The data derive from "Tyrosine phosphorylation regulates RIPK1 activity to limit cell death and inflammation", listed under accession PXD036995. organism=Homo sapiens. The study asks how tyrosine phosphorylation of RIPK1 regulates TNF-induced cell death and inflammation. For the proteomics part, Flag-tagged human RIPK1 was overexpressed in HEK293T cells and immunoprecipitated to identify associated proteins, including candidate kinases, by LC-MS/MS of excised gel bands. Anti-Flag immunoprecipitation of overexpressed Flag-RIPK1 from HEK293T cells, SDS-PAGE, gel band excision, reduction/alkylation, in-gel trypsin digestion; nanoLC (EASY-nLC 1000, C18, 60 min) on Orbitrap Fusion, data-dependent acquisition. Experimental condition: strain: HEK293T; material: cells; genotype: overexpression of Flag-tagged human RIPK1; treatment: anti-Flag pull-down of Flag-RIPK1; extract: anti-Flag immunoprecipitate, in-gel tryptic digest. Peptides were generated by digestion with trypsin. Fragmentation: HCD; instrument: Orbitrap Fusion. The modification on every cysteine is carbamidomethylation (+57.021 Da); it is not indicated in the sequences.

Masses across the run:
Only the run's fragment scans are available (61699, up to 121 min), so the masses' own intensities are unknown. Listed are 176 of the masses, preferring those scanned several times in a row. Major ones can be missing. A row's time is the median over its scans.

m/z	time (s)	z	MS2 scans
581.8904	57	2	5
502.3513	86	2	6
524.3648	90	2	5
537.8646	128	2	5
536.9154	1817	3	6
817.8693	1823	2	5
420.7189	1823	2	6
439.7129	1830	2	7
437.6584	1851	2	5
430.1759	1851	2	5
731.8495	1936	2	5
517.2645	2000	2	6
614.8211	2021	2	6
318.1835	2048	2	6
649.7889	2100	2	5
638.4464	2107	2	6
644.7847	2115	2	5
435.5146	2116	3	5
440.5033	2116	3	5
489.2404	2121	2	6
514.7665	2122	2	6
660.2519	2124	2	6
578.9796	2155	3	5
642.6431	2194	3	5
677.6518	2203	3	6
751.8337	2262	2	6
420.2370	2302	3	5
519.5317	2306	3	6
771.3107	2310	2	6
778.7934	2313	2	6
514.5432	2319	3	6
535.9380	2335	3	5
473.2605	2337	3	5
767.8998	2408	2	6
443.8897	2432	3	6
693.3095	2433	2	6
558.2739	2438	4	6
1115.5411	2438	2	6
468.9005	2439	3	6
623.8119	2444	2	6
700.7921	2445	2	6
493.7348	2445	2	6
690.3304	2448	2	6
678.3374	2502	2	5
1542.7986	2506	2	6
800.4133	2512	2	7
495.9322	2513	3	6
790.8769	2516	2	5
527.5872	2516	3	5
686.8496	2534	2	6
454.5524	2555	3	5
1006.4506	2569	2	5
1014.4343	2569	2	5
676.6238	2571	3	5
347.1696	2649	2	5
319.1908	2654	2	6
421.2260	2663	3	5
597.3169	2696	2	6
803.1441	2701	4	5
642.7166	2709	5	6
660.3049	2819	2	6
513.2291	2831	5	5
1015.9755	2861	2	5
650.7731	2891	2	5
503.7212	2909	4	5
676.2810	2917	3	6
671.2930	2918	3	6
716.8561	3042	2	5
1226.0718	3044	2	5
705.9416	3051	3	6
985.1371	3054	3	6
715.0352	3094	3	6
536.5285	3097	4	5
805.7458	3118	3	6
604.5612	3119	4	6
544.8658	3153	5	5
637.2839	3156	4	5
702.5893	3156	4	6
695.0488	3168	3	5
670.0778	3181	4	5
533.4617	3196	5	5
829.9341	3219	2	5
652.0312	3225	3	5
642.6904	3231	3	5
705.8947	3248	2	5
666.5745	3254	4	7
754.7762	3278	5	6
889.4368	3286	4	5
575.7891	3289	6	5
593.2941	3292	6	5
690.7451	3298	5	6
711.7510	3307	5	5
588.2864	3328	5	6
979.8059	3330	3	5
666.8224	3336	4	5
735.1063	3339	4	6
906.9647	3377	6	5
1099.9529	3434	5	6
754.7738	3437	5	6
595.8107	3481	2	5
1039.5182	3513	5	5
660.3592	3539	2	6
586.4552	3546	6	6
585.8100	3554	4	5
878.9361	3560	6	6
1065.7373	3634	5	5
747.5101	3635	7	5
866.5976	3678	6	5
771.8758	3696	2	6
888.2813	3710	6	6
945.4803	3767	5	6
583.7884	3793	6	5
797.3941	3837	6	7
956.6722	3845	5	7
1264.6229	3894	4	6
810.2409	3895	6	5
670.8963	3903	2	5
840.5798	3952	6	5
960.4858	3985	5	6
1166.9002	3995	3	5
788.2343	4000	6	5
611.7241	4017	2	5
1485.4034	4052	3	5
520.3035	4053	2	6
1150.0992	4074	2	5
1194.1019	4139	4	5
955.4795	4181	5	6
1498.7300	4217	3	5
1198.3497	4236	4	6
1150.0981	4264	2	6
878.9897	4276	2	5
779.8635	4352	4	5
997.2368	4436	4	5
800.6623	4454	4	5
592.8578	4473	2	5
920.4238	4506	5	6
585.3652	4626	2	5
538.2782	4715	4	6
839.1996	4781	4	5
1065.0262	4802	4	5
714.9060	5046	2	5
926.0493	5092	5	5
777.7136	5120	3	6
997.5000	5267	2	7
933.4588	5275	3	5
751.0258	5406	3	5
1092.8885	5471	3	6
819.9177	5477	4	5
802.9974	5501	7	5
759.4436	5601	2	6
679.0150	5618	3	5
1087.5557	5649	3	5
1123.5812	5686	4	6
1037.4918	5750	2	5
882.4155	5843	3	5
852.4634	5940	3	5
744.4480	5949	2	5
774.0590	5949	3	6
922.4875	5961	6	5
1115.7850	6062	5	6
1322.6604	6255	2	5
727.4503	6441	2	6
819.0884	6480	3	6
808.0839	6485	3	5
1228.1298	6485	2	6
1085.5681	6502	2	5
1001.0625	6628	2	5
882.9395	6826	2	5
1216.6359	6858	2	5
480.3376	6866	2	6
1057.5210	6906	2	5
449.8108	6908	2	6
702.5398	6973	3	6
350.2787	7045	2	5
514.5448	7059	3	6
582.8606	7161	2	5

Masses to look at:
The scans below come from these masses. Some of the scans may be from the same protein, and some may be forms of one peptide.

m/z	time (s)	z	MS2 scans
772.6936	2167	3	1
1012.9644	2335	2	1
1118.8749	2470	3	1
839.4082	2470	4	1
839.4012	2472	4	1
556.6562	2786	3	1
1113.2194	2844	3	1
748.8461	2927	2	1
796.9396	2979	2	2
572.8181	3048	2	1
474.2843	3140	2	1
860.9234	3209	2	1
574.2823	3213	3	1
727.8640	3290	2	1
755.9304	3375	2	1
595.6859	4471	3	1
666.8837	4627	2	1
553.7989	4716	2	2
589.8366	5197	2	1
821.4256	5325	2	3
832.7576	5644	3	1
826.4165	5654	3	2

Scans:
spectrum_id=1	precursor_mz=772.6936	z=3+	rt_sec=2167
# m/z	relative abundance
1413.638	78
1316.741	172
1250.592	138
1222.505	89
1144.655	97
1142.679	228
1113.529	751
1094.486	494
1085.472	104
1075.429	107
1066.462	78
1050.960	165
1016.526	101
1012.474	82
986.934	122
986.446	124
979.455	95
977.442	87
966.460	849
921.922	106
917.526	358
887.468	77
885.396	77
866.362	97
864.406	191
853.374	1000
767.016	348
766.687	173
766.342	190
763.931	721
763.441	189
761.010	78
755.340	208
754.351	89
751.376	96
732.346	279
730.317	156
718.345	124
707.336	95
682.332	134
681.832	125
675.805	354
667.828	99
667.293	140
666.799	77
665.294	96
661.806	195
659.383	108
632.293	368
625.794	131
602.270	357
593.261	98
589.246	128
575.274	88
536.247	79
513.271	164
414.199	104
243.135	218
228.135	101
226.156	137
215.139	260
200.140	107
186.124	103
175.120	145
Suggested sequence: KSEEDGKEYHFISTEEMTR
How sure: 99%
From: 55 kDa erythrocyte membrane protein (MPP1, Q00013)
Fragment matches: y1 +R = 175.120, y4 +EMT = 536.247, y5 +E = 665.294, y6 +T = 766.342, y7 +S = 853.374, y8 +I = 966.460, y9 +F = 1113.529, y10 +H = 1250.592, y10 2+ = 625.794, y11 +Y = 1413.638, y11 2+ = 707.336, y14 2+ +GKE = 864.406, y15 2+ +D = 921.922, y16 2+ +E = 986.446, y17 2+ +E = 1050.960, y18 2+ +S = 1094.486, b5 = 589.246, b9 = 1066.462, b10 2+ +H = 602.270, b11 2+ +F = 675.805, b12 2+ +I = 732.346, y16-H2O 2+ = 977.442, y18-H2O 2+ = 1085.472, b8-H2O = 885.396, b10-H2O 2+ = 593.261, b11-H2O 2+ = 666.799, b11-NH3 2+ = 667.293, precursor-H2O 3+ = 766.687, precursor-NH3 3+ = 767.016, int. GK = 186.124

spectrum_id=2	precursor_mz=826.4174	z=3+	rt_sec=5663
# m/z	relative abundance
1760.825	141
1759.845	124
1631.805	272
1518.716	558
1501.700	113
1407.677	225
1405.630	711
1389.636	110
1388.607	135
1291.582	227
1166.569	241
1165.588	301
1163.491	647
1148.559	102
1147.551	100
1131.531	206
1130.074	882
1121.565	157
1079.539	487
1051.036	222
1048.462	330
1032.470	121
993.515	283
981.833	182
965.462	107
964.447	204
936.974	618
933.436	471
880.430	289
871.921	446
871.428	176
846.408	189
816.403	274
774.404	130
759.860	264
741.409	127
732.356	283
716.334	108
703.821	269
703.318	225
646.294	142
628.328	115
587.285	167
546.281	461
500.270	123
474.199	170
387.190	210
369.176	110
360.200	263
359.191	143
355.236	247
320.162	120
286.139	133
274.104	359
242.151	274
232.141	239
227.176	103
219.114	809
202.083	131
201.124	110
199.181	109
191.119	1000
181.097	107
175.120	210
Suggested sequence: FATGDIIQIINKDDSNWWQGR
How sure: 99%
From: 55 kDa erythrocyte membrane protein (MPP1, Q00013)
Fragment matches: y1 +R = 175.120, y2 +G = 232.141, y3 +Q = 360.200, y4 +W = 546.281, y5 +W = 732.356, y6 +N = 846.408, y7 +S = 933.436, y8 +D = 1048.462, y9 +D = 1163.491, y10 +K = 1291.582, y10 2+ = 646.294, y11 +N = 1405.630, y11 2+ = 703.318, y12 +I = 1518.716, y12 2+ = 759.860, y14 +QI = 1759.845, y14 2+ = 880.430, y15 2+ +I = 936.974, y16 2+ +I = 993.515, y17 2+ +D = 1051.036, y18 2+ +G = 1079.539, y19 2+ +T = 1130.074, y20 2+ +A = 1165.588, b2 +FA = 219.114, b3 +T = 320.162, y11-NH3 = 1388.607, y12-NH3 = 1501.700, y14-H2O 2+ = 871.428, y14-NH3 2+ = 871.921, b5-H2O = 474.199, b6-H2O = 587.285, a2 = 191.119, int. II-CO = 199.181, int. SN = 202.083, int. II = 227.176, int. IQ = 242.151, int. TGD = 274.104, int. GDI = 286.139, int. IIQ = 355.236, int. TGDI = 387.190, y11 2+ isotope = 703.821

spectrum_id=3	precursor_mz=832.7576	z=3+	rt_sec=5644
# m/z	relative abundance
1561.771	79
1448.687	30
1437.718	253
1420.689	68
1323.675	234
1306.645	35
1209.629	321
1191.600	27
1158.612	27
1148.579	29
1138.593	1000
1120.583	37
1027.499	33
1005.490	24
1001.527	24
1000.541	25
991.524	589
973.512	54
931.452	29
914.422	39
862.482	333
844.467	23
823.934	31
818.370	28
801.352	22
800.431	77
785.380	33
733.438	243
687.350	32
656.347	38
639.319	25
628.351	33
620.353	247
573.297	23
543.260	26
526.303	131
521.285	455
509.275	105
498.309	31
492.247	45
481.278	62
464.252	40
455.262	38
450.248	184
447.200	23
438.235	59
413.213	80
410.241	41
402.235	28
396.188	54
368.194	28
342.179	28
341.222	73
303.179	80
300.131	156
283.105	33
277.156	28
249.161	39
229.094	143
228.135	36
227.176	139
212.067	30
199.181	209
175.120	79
Suggested sequence: IYSLDPSTQWFSATVINGNPASK
How sure: 90%
From: Lysine-specific demethylase 3A (KDM3A, Q9Y4C1)
Fragment matches: y4 = 402.235, y6 +GN = 573.297, y7 +N = 687.350, y8 +I = 800.431, y9 2+ +V = 450.248, y10 +T = 1000.541, y12 +SA = 1158.612, b2 +IY = 277.156, b9 = 1005.490, a2 = 249.161
Likely also present: LLNNAFEELVAFQR [z=2] - y1 = 175.120, b2 = 227.176, y2 = 303.179, b3 = 341.222, b4 = 455.262, y4 = 521.285, b5 = 526.303, y5 = 620.353, y6 = 733.438, y7 = 862.482, b8 = 931.452, y8 = 991.524, y9 = 1138.593, y10 = 1209.629, y11 = 1323.675, y12 = 1437.718

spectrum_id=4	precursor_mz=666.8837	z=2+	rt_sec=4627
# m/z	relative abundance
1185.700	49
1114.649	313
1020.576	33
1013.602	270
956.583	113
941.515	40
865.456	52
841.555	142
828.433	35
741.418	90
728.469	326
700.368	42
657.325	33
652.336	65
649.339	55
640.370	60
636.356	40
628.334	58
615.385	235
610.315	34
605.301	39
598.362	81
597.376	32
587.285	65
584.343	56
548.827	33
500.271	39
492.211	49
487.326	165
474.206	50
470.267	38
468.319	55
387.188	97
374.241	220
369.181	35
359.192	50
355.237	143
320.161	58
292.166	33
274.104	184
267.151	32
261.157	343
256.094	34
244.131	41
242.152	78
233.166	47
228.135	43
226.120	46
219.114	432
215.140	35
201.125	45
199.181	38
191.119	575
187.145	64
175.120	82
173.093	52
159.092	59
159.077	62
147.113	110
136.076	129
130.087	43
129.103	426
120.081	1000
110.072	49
Relative to scan 2, this peptide measures about 1144.48 Da lighter. Shared peaks include that scan's b2 and b3. Shifted by that mass: that scan's y11 to 261.157 (y2 here), y12 to 374.241 (y3 here).
Suggested sequence: FATGDIIQIINK
How sure: 99%
From: 55 kDa erythrocyte membrane protein (MPP1, Q00013)
Fragment matches: y1 +K = 147.113, y2 +N = 261.157, y3 +I = 374.241, y4 +I = 487.326, y5 +Q = 615.385, y6 +I = 728.469, y7 +I = 841.555, y8 +D = 956.583, y9 +G = 1013.602, y10 +T = 1114.649, y11 +A = 1185.700, b2 +FA = 219.114, b3 +T = 320.161, b5 +GD = 492.211, b6 +I = 605.301, y1-H2O = 129.103, y1-NH3 = 130.087, y2-NH3 = 244.131, y5-NH3 = 598.362, y10-H2O 2+ = 548.827, y11-H2O 2+ = 584.343, b6-H2O = 587.285, b7-H2O = 700.368, b8-H2O = 828.433, b9-H2O = 941.515, a2 = 191.119, a3 = 292.166, int. TG = 159.077, int. AT = 173.093, int. IN = 228.135, int. IQ = 242.152, int. TGD-H2O = 256.094, int. TGD = 274.104, int. IIQ = 355.237, int. TGDI = 387.188, int. IIQI = 468.319, int. DIIQ = 470.267, imm(F) = 120.081

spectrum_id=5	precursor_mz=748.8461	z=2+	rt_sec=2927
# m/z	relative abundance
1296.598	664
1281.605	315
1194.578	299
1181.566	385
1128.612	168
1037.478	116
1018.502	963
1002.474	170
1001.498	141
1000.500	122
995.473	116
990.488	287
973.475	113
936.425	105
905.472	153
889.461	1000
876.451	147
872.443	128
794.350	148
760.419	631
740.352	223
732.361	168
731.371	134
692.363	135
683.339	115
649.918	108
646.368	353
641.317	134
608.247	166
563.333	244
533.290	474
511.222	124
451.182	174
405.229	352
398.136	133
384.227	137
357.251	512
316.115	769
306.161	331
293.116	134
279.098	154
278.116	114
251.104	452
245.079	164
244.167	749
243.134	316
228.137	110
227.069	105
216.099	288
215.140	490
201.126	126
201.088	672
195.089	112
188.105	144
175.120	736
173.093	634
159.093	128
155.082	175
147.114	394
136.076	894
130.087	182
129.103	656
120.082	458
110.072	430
Suggested sequence: AEDYEENLQVMR
How sure: 99%
From: Kinesin-like protein KIF23 (KIF23, Q02241)
Fragment matches: y1 +R = 175.120, y2 +M = 306.161, y3 +V = 405.229, y4 +Q = 533.290, y5 +L = 646.368, y6 +N = 760.419, y7 +E = 889.461, y8 +E = 1018.502, y9 +Y = 1181.566, y10 +D = 1296.598, b2 +AE = 201.088, b3 +D = 316.115, y8-H2O = 1000.500, a2 = 173.093, int. ED-H2O = 227.069, int. NL = 228.137, int. ED = 245.079, int. DY-CO = 251.104, int. DY = 279.098, int. YE = 293.116, imm(Y) = 136.076, y8-H2O isotope = 1001.498

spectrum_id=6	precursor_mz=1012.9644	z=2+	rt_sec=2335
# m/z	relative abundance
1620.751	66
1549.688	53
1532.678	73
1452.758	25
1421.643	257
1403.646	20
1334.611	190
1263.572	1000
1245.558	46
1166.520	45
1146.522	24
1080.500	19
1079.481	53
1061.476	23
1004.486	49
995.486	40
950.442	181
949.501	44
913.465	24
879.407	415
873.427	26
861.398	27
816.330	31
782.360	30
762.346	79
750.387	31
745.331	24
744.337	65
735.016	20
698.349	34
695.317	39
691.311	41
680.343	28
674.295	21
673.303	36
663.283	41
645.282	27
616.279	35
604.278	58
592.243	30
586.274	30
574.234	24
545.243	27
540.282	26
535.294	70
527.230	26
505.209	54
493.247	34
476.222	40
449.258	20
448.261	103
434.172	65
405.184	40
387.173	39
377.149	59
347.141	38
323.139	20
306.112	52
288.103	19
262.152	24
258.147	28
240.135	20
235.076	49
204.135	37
Suggested sequence: VASM(+15.99)AQSAPSEAPSCSPFGK
How sure: 99%
From: 55 kDa erythrocyte membrane protein (MPP1, Q00013)
Fragment matches: y2 +GK = 204.135, y4 +PF = 448.261, y5 +S = 535.294, y6 +C = 695.317, y7 +S = 782.360, y8 +P = 879.407, y9 +A = 950.442, y10 +E = 1079.481, y11 +S = 1166.520, y12 +P = 1263.572, y13 +A = 1334.611, y14 +S = 1421.643, y15 +Q = 1549.688, y16 +A = 1620.751, b3 +VAS = 258.147, b4 +M(+15.99) = 405.184, b5 +A = 476.222, b6 +Q = 604.278, b7 +S = 691.311, b8 +A = 762.346, b12 = 1146.522, y8-H2O = 861.398, y10-H2O = 1061.476, y12-H2O = 1245.558, y14-H2O = 1403.646, y15-NH3 = 1532.678, b3-H2O = 240.135, b4-H2O = 387.173, b6-CH4SO = 540.282, b6-H2O = 586.274, b7-H2O = 673.303, b8-CH4SO = 698.349, b8-H2O = 744.337, b8-NH3 = 745.331, int. SM(+15.99) = 235.076, int. ASM(+15.99)-H2O = 288.103, int. ASM(+15.99) = 306.112, int. M(+15.99)AQ = 347.141, int. ASM(+15.99)A = 377.149, int. SM(+15.99)AQ = 434.172

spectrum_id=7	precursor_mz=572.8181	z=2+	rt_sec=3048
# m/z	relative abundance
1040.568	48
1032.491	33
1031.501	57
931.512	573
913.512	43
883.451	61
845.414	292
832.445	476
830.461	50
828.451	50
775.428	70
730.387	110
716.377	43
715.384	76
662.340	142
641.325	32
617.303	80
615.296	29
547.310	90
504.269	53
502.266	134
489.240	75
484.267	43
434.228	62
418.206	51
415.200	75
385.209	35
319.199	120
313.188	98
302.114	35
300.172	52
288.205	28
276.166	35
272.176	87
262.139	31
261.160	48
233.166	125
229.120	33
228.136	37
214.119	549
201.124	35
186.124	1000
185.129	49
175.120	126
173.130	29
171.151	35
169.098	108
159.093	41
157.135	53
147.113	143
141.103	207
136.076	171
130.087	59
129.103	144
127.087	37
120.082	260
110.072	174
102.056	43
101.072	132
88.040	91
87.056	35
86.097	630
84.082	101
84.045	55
Suggested sequence: NVVGIDLDTAK
How sure: 99%
From: Lysine-specific demethylase 3A (KDM3A, Q9Y4C1)
Fragment matches: y1 +K = 147.113, y3 +TA = 319.199, y4 +D = 434.228, y5 +L = 547.310, y6 +D = 662.340, y7 +I = 775.428, y8 +G = 832.445, y9 +V = 931.512, b2 +NV = 214.119, b3 +V = 313.188, y1-H2O = 129.103, y1-NH3 = 130.087, y2-NH3 = 201.124, a1 = 87.056, a2 = 186.124, int. ID = 229.120, int. VGID = 385.209, imm(K-NH3) = 84.082, imm(L/I) = 86.097, imm(D) = 88.040

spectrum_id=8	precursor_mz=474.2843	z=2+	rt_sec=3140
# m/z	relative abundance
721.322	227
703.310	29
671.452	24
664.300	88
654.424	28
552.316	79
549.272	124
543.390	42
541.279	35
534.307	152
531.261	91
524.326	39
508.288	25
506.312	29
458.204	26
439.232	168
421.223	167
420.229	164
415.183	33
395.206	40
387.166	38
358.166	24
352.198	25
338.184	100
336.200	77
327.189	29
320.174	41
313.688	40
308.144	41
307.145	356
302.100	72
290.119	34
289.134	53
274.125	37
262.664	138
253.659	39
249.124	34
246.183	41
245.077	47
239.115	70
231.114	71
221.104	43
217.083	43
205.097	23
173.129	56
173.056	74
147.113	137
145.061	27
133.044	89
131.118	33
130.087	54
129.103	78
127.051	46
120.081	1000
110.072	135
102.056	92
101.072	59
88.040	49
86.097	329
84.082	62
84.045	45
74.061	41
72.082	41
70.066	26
Suggested sequence: EFQALIVK
How sure: 95%
From: Lysine-specific demethylase 3A (KDM3A, Q9Y4C1)
Fragment matches: y1 +K = 147.113, y2 +V = 246.183, y5 +ALI = 543.390, y6 +Q = 671.452, y1-H2O = 129.103, y1-NH3 = 130.087, y6-NH3 = 654.424, b3-H2O = 387.166, b4-H2O = 458.204, a1 = 102.056, a2 = 249.124, imm(V) = 72.082, imm(E-H2O) = 84.045, imm(K-NH3) = 84.082, imm(L/I) = 86.097, imm(Q) = 101.072, imm(F) = 120.081
Likely also present: SLHTLFGDELCK [z=3] - y2 = 307.145, b3 = 338.184, y3 = 420.229, b4 = 439.232, y4 = 549.272, b5 = 552.316, y5 = 664.300, y6 = 721.322

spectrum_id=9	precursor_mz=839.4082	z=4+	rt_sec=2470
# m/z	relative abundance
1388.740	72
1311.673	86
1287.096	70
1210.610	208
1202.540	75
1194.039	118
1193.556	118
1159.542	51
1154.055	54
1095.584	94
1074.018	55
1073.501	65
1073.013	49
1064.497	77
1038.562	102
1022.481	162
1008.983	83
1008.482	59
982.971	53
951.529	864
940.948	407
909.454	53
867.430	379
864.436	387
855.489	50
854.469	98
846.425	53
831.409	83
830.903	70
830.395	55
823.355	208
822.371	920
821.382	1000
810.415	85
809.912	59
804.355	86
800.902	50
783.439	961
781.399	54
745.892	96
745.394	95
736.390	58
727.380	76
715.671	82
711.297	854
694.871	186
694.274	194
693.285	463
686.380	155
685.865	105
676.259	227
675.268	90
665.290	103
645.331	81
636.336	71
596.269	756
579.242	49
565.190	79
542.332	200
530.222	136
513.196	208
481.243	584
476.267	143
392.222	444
Suggested sequence: SRPEAVSHPLNTVTEDM(+15.99)YTN(+0.98)GSPAPGSPAQVK
How sure: 98%
From: 55 kDa erythrocyte membrane protein (MPP1, Q00013)
Fragment matches: y5 = 542.332, y7 +GS = 686.380, y8 +P = 783.439, y8 2+ = 392.222, y9 +A = 854.469, y10 +P = 951.529, y10 2+ = 476.267, y11 +S = 1038.562, y12 +G = 1095.584, y13 +N(+0.98) = 1210.610, y14 +T = 1311.673, b7 = 727.380, b8 +H = 864.436, b9 2+ +P = 481.243, b12 2+ +LNT = 645.331, b13 +V = 1388.740, b13 2+ = 694.871, b14 2+ +T = 745.394, b15 2+ +E = 809.912, b16 2+ +D = 867.430, b17 2+ +M(+15.99) = 940.948, b18 2+ +Y = 1022.481, b19 2+ +T = 1073.013, b19 3+ = 715.671, b22 2+ +N(+0.98)GS = 1202.540, b8-H2O = 846.425, b12-H2O 2+ = 636.336, b13-H2O 2+ = 685.865, b14-H2O 2+ = 736.390, b15-H2O 2+ = 800.902, b19-NH3 2+ = 1064.497, b22-NH3 2+ = 1194.039, b14 2+ isotope = 745.892, b15 2+ isotope = 810.415

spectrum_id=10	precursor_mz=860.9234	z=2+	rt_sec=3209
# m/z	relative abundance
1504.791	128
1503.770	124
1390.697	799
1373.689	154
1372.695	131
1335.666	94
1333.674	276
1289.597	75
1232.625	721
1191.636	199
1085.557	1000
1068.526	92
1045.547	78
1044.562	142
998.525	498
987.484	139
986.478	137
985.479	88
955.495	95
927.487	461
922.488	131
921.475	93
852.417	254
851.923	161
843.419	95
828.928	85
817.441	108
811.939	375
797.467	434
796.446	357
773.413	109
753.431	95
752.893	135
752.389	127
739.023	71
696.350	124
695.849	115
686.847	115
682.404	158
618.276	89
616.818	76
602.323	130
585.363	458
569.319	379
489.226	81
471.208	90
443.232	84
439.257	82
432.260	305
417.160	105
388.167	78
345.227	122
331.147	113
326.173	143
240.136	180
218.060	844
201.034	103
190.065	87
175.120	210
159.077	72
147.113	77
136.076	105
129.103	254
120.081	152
Suggested sequence: GCIGTFSAMNLHSGLR
How sure: 99%
From: Nuclear protein AMMECR1 (AMMECR1, Q9Y4X0) (or a close relative)
Fragment matches: y1 +R = 175.120, y3 +GL = 345.227, y4 +S = 432.260, y5 +H = 569.319, y6 +L = 682.404, y7 +N = 796.446, y8 +M = 927.487, y9 +A = 998.525, y10 +S = 1085.557, y11 +F = 1232.625, y11 2+ = 616.818, y12 +T = 1333.674, y13 +G = 1390.697, y13 2+ = 695.849, y14 +I = 1503.770, y14 2+ = 752.389, b2 +GC = 218.060, b3 +I = 331.147, b4 +G = 388.167, y10-NH3 = 1068.526, y13-H2O = 1372.695, y13-H2O 2+ = 686.847, b5-H2O = 471.208, b6-H2O = 618.276, a2 = 190.065, precursor-H2O 2+ = 851.923, int. GT = 159.077, imm(F) = 120.081, y13 2+ isotope = 696.350, y14 2+ isotope = 752.893, precursor-H2O 2+ isotope = 852.417, y13-H2O isotope = 1373.689

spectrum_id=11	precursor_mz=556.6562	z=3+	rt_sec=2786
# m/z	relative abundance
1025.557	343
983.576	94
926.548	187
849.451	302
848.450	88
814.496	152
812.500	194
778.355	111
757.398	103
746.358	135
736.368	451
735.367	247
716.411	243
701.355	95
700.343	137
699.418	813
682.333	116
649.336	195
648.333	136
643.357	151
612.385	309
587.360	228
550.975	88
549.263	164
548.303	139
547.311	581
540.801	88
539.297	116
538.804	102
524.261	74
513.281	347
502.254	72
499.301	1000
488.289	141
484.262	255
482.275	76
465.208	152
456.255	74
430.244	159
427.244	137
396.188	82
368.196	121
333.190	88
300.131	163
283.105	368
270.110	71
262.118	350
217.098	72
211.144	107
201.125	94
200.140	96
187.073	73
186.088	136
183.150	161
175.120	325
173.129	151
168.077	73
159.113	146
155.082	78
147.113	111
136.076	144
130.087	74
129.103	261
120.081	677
Suggested sequence: RAFLVEHNLVLAER as its M+1 isotope
How sure: 65%
Could also be: other [35%]
From: Lysine-specific demethylase 3A (KDM3A, Q9Y4C1), if the peptide is right
Fragment matches: y1 +R = 175.120, b4 = 488.289, b5 +V = 587.360, b6 +E = 716.411, b7 2+ +H = 427.244, b8 2+ +N = 484.262, b9 2+ +L = 540.801, imm(F) = 120.081

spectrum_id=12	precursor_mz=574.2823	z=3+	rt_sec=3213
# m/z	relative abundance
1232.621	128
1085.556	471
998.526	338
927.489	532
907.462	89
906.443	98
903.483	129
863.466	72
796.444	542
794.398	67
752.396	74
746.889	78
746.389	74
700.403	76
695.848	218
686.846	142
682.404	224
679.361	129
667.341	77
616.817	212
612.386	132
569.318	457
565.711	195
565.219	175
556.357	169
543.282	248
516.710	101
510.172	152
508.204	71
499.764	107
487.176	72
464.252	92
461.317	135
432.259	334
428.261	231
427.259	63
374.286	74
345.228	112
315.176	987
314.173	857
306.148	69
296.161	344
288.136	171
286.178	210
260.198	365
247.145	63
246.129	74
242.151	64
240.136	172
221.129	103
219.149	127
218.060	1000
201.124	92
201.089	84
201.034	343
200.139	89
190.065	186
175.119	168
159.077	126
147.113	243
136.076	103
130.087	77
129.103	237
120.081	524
The same neutral mass as scan 10, in a different charge state and at about the same time. The peaks in common include scan 10's y7, y8, y9, y10, y11, y11 2+, y13 2+ and y14 2+.
Suggested sequence: GCIGTFSAMNLHSGLR
How sure: 99%
From: Nuclear protein AMMECR1 (AMMECR1, Q9Y4X0) (or a close relative)
Fragment matches: y1 +R = 175.119, y3 +GL = 345.228, y4 +S = 432.259, y5 +H = 569.318, y6 +L = 682.404, y7 +N = 796.444, y8 +M = 927.489, y8 2+ = 464.252, y9 +A = 998.526, y9 2+ = 499.764, y10 +S = 1085.556, y10 2+ = 543.282, y11 +F = 1232.621, y11 2+ = 616.817, y12 2+ +T = 667.341, y13 2+ +G = 695.848, y14 2+ +I = 752.396, b2 +GC = 218.060, y13-H2O 2+ = 686.846, a2 = 190.065, int. GT = 159.077, int. GTF-H2O = 288.136, int. GTF = 306.148, imm(F) = 120.081

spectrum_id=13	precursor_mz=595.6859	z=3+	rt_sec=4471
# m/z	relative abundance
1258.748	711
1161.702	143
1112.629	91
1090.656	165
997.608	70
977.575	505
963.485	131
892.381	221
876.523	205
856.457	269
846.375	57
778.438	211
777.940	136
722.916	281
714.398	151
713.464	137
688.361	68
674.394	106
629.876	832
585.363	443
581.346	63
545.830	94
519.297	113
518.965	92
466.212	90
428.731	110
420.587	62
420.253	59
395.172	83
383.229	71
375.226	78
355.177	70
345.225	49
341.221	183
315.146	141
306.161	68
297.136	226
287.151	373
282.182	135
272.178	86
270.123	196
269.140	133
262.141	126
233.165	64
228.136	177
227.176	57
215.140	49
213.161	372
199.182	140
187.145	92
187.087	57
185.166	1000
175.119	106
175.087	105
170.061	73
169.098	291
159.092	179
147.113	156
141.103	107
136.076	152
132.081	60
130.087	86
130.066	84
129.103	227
Suggested sequence: IVQWPAITYKPLLDK
How sure: 99%
From: Lysine-specific demethylase 3A (KDM3A, Q9Y4C1)
Fragment matches: y1 +K = 147.113, y2 +D = 262.141, y3 +L = 375.226, y5 +PL = 585.363, y6 +K = 713.464, y7 +Y = 876.523, y8 +T = 977.575, y9 +I = 1090.656, y9 2+ = 545.830, y10 +A = 1161.702, y10 2+ = 581.346, y11 +P = 1258.748, y11 2+ = 629.876, y12 2+ +W = 722.916, b2 +IV = 213.161, b3 +Q = 341.221, y1-H2O = 129.103, y1-NH3 = 130.087, y12-NH3 2+ = 714.398, y13-H2O 2+ = 777.940, y13-NH3 2+ = 778.438, a2 = 185.166, int. PA-CO = 141.103, int. PA = 169.098, int. IT-CO = 187.145, int. LL-CO = 199.182, int. IT = 215.140, int. LL = 227.176, int. VQ = 228.136, int. PAI = 282.182, int. QW-CO = 287.151, int. QW = 315.146, int. WPA = 355.177, int. PAIT = 383.229, int. PAITYK = 674.394, imm(Y) = 136.076, imm(W) = 159.092

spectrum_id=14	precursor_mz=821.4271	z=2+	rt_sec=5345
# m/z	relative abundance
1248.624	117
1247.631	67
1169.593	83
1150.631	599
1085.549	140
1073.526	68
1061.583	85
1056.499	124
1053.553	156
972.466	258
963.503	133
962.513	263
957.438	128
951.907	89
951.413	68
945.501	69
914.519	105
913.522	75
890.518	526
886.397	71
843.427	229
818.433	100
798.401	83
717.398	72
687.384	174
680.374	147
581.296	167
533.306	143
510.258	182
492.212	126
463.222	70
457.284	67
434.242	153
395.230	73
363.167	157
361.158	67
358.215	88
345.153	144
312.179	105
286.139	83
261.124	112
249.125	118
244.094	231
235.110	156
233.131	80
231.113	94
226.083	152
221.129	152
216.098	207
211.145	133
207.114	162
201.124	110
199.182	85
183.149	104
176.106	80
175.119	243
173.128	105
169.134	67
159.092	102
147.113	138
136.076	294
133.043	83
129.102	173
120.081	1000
Suggested sequence: FTNEPYPLFVTWK
How sure: 99%
From: Nuclear protein AMMECR1 (AMMECR1, Q9Y4X0)
Fragment matches: y1 +K = 147.113, y3 +TW = 434.242, y4 +V = 533.306, y5 +F = 680.374, y7 +PL = 890.518, y9 +PY = 1150.631, b2 +FT = 249.125, b3 +N = 363.167, b4 +E = 492.212, y1-H2O = 129.102, b2-H2O = 231.113, b3-H2O = 345.153, a2 = 221.129, int. PLF = 358.215, int. PLFV = 457.284, int. PYPLFV = 717.398, imm(F) = 120.081, imm(Y) = 136.076, imm(W) = 159.092

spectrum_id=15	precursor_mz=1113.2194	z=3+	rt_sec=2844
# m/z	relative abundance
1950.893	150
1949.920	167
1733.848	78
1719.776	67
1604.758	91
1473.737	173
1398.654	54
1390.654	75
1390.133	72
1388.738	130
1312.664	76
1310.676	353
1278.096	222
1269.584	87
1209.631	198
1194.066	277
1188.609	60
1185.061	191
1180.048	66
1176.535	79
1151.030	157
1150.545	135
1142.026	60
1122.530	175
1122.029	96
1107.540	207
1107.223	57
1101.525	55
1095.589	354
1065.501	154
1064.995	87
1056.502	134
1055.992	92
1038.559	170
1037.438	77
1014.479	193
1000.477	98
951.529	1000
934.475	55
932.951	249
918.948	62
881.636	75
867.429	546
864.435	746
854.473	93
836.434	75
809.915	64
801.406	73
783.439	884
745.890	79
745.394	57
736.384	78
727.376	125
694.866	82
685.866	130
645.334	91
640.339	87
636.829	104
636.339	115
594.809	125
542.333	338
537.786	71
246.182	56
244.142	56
Compared with scan 9, this peptide measures about 16.97 Da lighter. The peaks in common include scan 9's b15 2+, b16 2+, y5, y8, y9, y10, y11 and y12. Shifted by that mass, divided by the ion's charge: scan 9's b22 2+ to 1194.066.
Suggested sequence: SRPEAVSHPLNTVTEDMYTNGSPAPGSPAQVK
How sure: 99%
From: 55 kDa erythrocyte membrane protein (MPP1, Q00013)
Fragment matches: y2 +VK = 246.182, y5 +PAQ = 542.333, y8 +PGS = 783.439, y9 +A = 854.473, y10 +P = 951.529, y11 +S = 1038.559, y12 +G = 1095.589, y13 +N = 1209.631, y14 +T = 1310.676, y15 +Y = 1473.737, y16 +M = 1604.758, y19 +TED = 1949.920, b2 +SR = 244.142, b6 = 640.339, b7 +S = 727.376, b8 +H = 864.435, b10 2+ +PL = 537.786, b11 +N = 1188.609, b11 2+ = 594.809, b12 2+ +T = 645.334, b13 +V = 1388.738, b13 2+ = 694.866, b14 2+ +T = 745.394, b15 2+ +E = 809.915, b16 +D = 1733.848, b16 2+ = 867.429, b17 2+ +M = 932.951, b18 2+ +Y = 1014.479, b19 2+ +T = 1064.995, b20 2+ +N = 1122.029, b21 2+ +G = 1150.545, b22 2+ +S = 1194.066, b24 2+ +PA = 1278.096, b27 2+ +PGS = 1398.654, y27-NH3 2+ = 1390.654, b12-H2O 2+ = 636.339, b12-NH3 2+ = 636.829, b13-H2O 2+ = 685.866, b14-H2O 2+ = 736.384, b15-NH3 2+ = 801.406, b19-H2O 2+ = 1055.992, b19-NH3 2+ = 1056.502, b21-NH3 2+ = 1142.026, b22-H2O 2+ = 1185.061, b24-NH3 2+ = 1269.584, b27-NH3 2+ = 1390.133, a8 = 836.434, precursor-H2O 3+ = 1107.223, precursor-NH3 3+ = 1107.540, b14 2+ isotope = 745.890, b19 2+ isotope = 1065.501, b20 2+ isotope = 1122.530

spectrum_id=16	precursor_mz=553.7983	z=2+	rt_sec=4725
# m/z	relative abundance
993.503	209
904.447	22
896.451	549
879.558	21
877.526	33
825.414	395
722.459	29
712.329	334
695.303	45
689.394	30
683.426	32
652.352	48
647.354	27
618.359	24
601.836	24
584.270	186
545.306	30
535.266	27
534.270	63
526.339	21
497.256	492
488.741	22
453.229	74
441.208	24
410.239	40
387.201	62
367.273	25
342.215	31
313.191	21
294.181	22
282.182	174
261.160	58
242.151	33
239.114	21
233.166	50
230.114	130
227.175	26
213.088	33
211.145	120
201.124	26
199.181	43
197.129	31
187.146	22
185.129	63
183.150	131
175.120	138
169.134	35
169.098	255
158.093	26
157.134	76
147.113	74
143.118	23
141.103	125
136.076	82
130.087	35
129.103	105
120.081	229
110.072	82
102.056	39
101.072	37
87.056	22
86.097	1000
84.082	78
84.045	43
Suggested sequence: LPALQMFMR
How sure: 99%
From: 55 kDa erythrocyte membrane protein (MPP1, Q00013)
Fragment matches: y1 +R = 175.120, y3 +FM = 453.229, y4 +M = 584.270, y5 +Q = 712.329, y6 +L = 825.414, y7 +A = 896.451, y8 +P = 993.503, y8 2+ = 497.256, b2 +LP = 211.145, b3 +A = 282.182, y1-NH3 = 158.093, y5-NH3 = 695.303, y8-NH3 2+ = 488.741, a2 = 183.150, int. PA-CO = 141.103, int. AL-CO = 157.134, int. PA = 169.098, int. AL = 185.129, int. LQ = 242.151, int. ALQ = 313.191, int. PALQ = 410.239, imm(Q-NH3) = 84.045, imm(L/I) = 86.097, imm(Q) = 101.072, imm(F) = 120.081

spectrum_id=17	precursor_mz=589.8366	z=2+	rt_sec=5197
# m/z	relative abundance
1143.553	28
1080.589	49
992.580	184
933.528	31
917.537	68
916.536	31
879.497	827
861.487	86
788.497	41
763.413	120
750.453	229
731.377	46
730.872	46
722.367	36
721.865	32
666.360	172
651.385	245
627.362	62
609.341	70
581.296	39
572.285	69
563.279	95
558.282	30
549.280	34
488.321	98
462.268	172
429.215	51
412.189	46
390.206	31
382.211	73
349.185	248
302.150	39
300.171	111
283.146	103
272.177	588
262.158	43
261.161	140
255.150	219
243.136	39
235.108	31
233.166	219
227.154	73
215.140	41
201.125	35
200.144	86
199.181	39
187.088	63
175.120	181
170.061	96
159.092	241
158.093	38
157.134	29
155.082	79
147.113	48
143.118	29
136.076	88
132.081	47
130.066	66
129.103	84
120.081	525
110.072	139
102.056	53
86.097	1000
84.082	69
Suggested sequence: WIEVYSLLR
How sure: 99%
From: Lysine-specific demethylase 3A (KDM3A, Q9Y4C1)
Fragment matches: y1 +R = 175.120, y4 +SLL = 488.321, y5 +Y = 651.385, y6 +V = 750.453, y7 +E = 879.497, y8 +I = 992.580, b2 +WI = 300.171, b3 +E = 429.215, y1-NH3 = 158.093, y7-H2O = 861.487, a2 = 272.177, int. SL = 201.125, int. IE-CO = 215.140, int. IE = 243.136, imm(L/I) = 86.097, imm(E) = 102.056, imm(Y) = 136.076, imm(W) = 159.092

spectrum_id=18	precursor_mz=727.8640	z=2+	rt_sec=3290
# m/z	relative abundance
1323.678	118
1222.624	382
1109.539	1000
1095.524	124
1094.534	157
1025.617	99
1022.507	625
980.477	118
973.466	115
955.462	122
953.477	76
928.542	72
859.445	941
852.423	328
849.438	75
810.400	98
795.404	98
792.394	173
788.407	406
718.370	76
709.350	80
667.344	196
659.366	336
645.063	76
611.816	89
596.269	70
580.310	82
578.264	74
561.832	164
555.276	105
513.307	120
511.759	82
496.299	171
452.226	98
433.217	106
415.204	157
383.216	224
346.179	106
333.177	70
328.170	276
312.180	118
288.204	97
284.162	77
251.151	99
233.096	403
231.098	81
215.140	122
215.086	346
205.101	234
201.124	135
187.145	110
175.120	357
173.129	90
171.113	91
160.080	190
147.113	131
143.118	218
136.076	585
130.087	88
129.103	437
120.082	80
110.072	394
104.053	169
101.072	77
Suggested sequence: MTLSYAEYLAHR
How sure: 99%
From: Nuclear protein AMMECR1 (AMMECR1, Q9Y4X0)
Fragment matches: y1 +R = 175.120, y2 +H = 312.180, y3 +A = 383.216, y4 +L = 496.299, y5 +Y = 659.366, y6 +E = 788.407, y7 +A = 859.445, y8 +Y = 1022.507, y8 2+ = 511.759, y9 +S = 1109.539, y9 2+ = 555.276, y10 +L = 1222.624, y10 2+ = 611.816, y11 +T = 1323.678, b2 +MT = 233.096, b3 +L = 346.179, b4 +S = 433.217, b5 +Y = 596.269, b2-H2O = 215.086, b3-H2O = 328.170, b4-H2O = 415.204, b5-H2O = 578.264, a2 = 205.101, int. LS-CO = 173.129, int. TL-CO = 187.145, int. LS = 201.124, int. TL = 215.140, imm(M) = 104.053, imm(H) = 110.072, imm(Y) = 136.076

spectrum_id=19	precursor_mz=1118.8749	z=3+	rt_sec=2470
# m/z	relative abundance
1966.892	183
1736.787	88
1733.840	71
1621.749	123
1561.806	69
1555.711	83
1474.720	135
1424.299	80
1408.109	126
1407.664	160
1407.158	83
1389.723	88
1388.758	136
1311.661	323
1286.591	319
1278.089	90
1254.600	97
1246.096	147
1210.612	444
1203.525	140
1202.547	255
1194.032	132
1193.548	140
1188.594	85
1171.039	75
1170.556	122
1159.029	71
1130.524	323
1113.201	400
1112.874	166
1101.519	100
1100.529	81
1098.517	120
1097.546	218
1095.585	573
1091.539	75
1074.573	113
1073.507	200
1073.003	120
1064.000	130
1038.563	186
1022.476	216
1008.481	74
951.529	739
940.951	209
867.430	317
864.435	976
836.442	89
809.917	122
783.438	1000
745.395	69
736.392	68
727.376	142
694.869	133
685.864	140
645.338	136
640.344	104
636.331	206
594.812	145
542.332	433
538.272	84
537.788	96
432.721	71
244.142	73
The same neutral mass as scan 9, in a different charge state and at about the same time. Shared peaks include that scan's b22 2+, y5, y8, y10, y11, y12, y13 and y14.
Suggested sequence: SRPEAVSHPLNTVTEDM(+15.99)YTN(+0.98)GSPAPGSPAQVK
How sure: 99%
From: 55 kDa erythrocyte membrane protein (MPP1, Q00013)
Fragment matches: y5 = 542.332, y8 +PGS = 783.438, y10 +PA = 951.529, y11 +S = 1038.563, y12 +G = 1095.585, y13 +N(+0.98) = 1210.612, y14 +T = 1311.661, y15 +Y = 1474.720, y16 +M(+15.99) = 1621.749, y17 +D = 1736.787, y19 +TE = 1966.892, y24 2+ = 1246.096, y27 2+ +VSH = 1407.664, b2 +SR = 244.142, b6 = 640.344, b7 +S = 727.376, b8 +H = 864.435, b8 2+ = 432.721, b10 +PL = 1074.573, b10 2+ = 537.788, b11 2+ +N = 594.812, b12 2+ +T = 645.338, b13 2+ +V = 694.869, b14 2+ +T = 745.395, b15 2+ +E = 809.917, b16 +D = 1733.840, b16 2+ = 867.430, b17 2+ +M(+15.99) = 940.951, b18 2+ +Y = 1022.476, b19 2+ +T = 1073.003, b20 2+ +N(+0.98) = 1130.524, b21 2+ +G = 1159.029, b22 2+ +S = 1202.547, b24 2+ +PA = 1286.591, b12-H2O 2+ = 636.331, b13-H2O 2+ = 685.864, b14-H2O 2+ = 736.392, b19-H2O 2+ = 1064.000, b22-H2O 2+ = 1193.548, b22-NH3 2+ = 1194.032, a8 = 836.442, precursor-CH4SO 3+ = 1097.546, precursor-H2O 3+ = 1112.874, precursor-NH3 3+ = 1113.201, b19 2+ isotope = 1073.507

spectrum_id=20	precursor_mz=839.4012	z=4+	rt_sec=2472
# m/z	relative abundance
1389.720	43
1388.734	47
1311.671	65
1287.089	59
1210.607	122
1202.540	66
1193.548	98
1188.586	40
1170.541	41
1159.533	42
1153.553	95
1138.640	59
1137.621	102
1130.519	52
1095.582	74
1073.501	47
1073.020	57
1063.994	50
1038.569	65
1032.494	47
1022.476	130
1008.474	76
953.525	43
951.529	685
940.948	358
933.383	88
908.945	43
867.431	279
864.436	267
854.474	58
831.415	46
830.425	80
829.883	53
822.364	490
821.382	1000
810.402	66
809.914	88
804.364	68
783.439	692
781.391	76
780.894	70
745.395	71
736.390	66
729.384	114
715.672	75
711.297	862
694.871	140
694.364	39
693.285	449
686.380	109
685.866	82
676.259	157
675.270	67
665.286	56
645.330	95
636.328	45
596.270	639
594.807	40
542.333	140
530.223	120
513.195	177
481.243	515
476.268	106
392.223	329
The same neutral mass as scan 19, in a different charge state and at about the same time. Shared peaks include scan 19's b22 2+, y5, y8, y10, y11, y12, y13 and y14.
Suggested sequence: SRPEAVSHPLNTVTEDM(+15.99)YTN(+0.98)GSPAPGSPAQVK
How sure: 90%
From: 55 kDa erythrocyte membrane protein (MPP1, Q00013)
Fragment matches: y5 = 542.333, y7 +GS = 686.380, y8 +P = 783.439, y8 2+ = 392.223, y9 +A = 854.474, y10 +P = 951.529, y10 2+ = 476.268, y11 +S = 1038.569, y12 +G = 1095.582, y13 +N(+0.98) = 1210.607, y14 +T = 1311.671, b8 = 864.436, b9 2+ +P = 481.243, b11 2+ +LN = 594.807, b12 2+ +T = 645.330, b13 +V = 1388.734, b13 2+ = 694.871, b14 2+ +T = 745.395, b15 2+ +E = 809.914, b16 2+ +D = 867.431, b17 2+ +M(+15.99) = 940.948, b18 2+ +Y = 1022.476, b19 3+ +T = 715.672, b20 2+ +N(+0.98) = 1130.519, b22 2+ +GS = 1202.540, b12-H2O 2+ = 636.328, b13-H2O 2+ = 685.866, b14-H2O 2+ = 736.390, b19-H2O 2+ = 1063.994, b22-H2O 2+ = 1193.548

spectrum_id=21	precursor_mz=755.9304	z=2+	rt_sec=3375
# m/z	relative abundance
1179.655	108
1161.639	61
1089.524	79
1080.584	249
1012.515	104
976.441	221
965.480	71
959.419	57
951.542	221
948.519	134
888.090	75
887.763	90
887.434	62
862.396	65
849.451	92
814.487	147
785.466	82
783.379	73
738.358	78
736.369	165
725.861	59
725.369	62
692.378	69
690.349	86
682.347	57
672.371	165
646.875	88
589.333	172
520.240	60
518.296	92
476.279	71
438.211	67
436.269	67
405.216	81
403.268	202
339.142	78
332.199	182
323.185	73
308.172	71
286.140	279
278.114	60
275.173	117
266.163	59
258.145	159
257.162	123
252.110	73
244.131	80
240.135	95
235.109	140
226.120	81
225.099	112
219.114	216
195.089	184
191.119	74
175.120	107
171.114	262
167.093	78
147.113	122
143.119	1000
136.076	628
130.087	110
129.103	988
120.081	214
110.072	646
Suggested sequence: AFLVEHNLVLAER
How sure: 99%
From: Lysine-specific demethylase 3A (KDM3A, Q9Y4C1)
Fragment matches: y1 +R = 175.120, y7 = 814.487, y8 +H = 951.542, y8 2+ = 476.279, y9 +E = 1080.584, y10 +V = 1179.655, y11 2+ +L = 646.875, b2 +AF = 219.114, b3 +L = 332.199, y10-H2O = 1161.639, a2 = 191.119, imm(H) = 110.072, imm(F) = 120.081

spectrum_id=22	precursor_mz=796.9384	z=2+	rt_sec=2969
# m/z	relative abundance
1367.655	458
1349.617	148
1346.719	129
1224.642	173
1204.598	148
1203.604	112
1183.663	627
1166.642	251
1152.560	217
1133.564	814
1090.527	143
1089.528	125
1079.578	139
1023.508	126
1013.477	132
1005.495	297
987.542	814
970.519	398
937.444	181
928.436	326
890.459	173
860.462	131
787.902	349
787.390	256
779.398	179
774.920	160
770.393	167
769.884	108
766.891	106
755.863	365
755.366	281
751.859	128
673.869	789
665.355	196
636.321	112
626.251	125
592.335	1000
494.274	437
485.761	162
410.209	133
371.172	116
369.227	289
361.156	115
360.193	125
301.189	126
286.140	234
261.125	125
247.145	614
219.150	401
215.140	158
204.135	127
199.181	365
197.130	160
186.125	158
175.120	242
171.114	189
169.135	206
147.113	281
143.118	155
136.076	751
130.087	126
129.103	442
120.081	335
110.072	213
Suggested sequence: FVYPVPYTTRPPR
How sure: 90%
From: 55 kDa erythrocyte membrane protein (MPP1, Q00013)
Fragment matches: y1 +R = 175.120, y3 +PP = 369.227, y8 = 987.542, y8 2+ = 494.274, y10 +PV = 1183.663, y10 2+ = 592.335, y11 +Y = 1346.719, y11 2+ = 673.869, b2 +FV = 247.145, b3 +Y = 410.209, b10 = 1224.642, y8-NH3 = 970.519, y8-NH3 2+ = 485.761, y10-NH3 = 1166.642, y11-NH3 2+ = 665.355, a2 = 219.150, int. PV-CO = 169.135, int. PV = 197.130, int. YP = 261.125, int. VYP = 360.193, imm(F) = 120.081, imm(Y) = 136.076

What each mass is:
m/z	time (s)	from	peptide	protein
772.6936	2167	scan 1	KSEEDGKEYHFISTEEMTR	MPP1
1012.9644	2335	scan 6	VASM(+15.99)AQSAPSEAPSCSPFGK	MPP1
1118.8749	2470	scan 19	SRPEAVSHPLNTVTEDM(+15.99)YTN(+0.98)GSPAPGSPAQVK	MPP1
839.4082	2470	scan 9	SRPEAVSHPLNTVTEDM(+15.99)YTN(+0.98)GSPAPGSPAQVK	MPP1
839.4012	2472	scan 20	SRPEAVSHPLNTVTEDM(+15.99)YTN(+0.98)GSPAPGSPAQVK	MPP1
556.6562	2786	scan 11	RAFLVEHNLVLAER as its M+1 isotope (uncertain)	KDM3A, if the peptide is right
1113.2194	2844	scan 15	SRPEAVSHPLNTVTEDMYTNGSPAPGSPAQVK	MPP1
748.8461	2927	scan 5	AEDYEENLQVMR	KIF23
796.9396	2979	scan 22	FVYPVPYTTRPPR	MPP1
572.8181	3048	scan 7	NVVGIDLDTAK	KDM3A
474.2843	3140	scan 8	EFQALIVK	KDM3A
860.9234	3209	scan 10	GCIGTFSAMNLHSGLR	AMMECR1 (or a close relative)
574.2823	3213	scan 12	GCIGTFSAMNLHSGLR	AMMECR1 (or a close relative)
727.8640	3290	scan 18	MTLSYAEYLAHR	AMMECR1
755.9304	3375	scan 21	AFLVEHNLVLAER	KDM3A
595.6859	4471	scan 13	IVQWPAITYKPLLDK	KDM3A
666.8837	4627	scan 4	FATGDIIQIINK	MPP1
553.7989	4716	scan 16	LPALQMFMR	MPP1
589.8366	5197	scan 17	WIEVYSLLR	KDM3A
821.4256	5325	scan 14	FTNEPYPLFVTWK	AMMECR1
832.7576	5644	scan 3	IYSLDPSTQWFSATVINGNPASK	KDM3A
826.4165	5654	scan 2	FATGDIIQIINKDDSNWWQGR	MPP1

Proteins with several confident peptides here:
- Scans 1, 2, 4, 6, 9, 15, 16, 19, 20 and 22: 7 peptides of 55 kDa erythrocyte membrane protein (MPP1, Q00013). These scans cover residues 31-62, 156-164, 186-206, 228-247 and 310-341 of its 466 residues.
- Scans 3, 7, 8, 13, 17 and 21: 6 peptides of Lysine-specific demethylase 3A (KDM3A, Q9Y4C1). These scans cover residues 77-85, 87-99, 108-122, 169-176, 197-219 and 609-619 of its 1321 residues. Scan 11 may belong here too.
- Scans 10, 12, 14 and 18: 3 peptides of Nuclear protein AMMECR1 (AMMECR1, Q9Y4X0). These scans cover residues 153-165, 174-189 and 302-313 of its 333 residues. 1 of the peptides could also come from a close relative.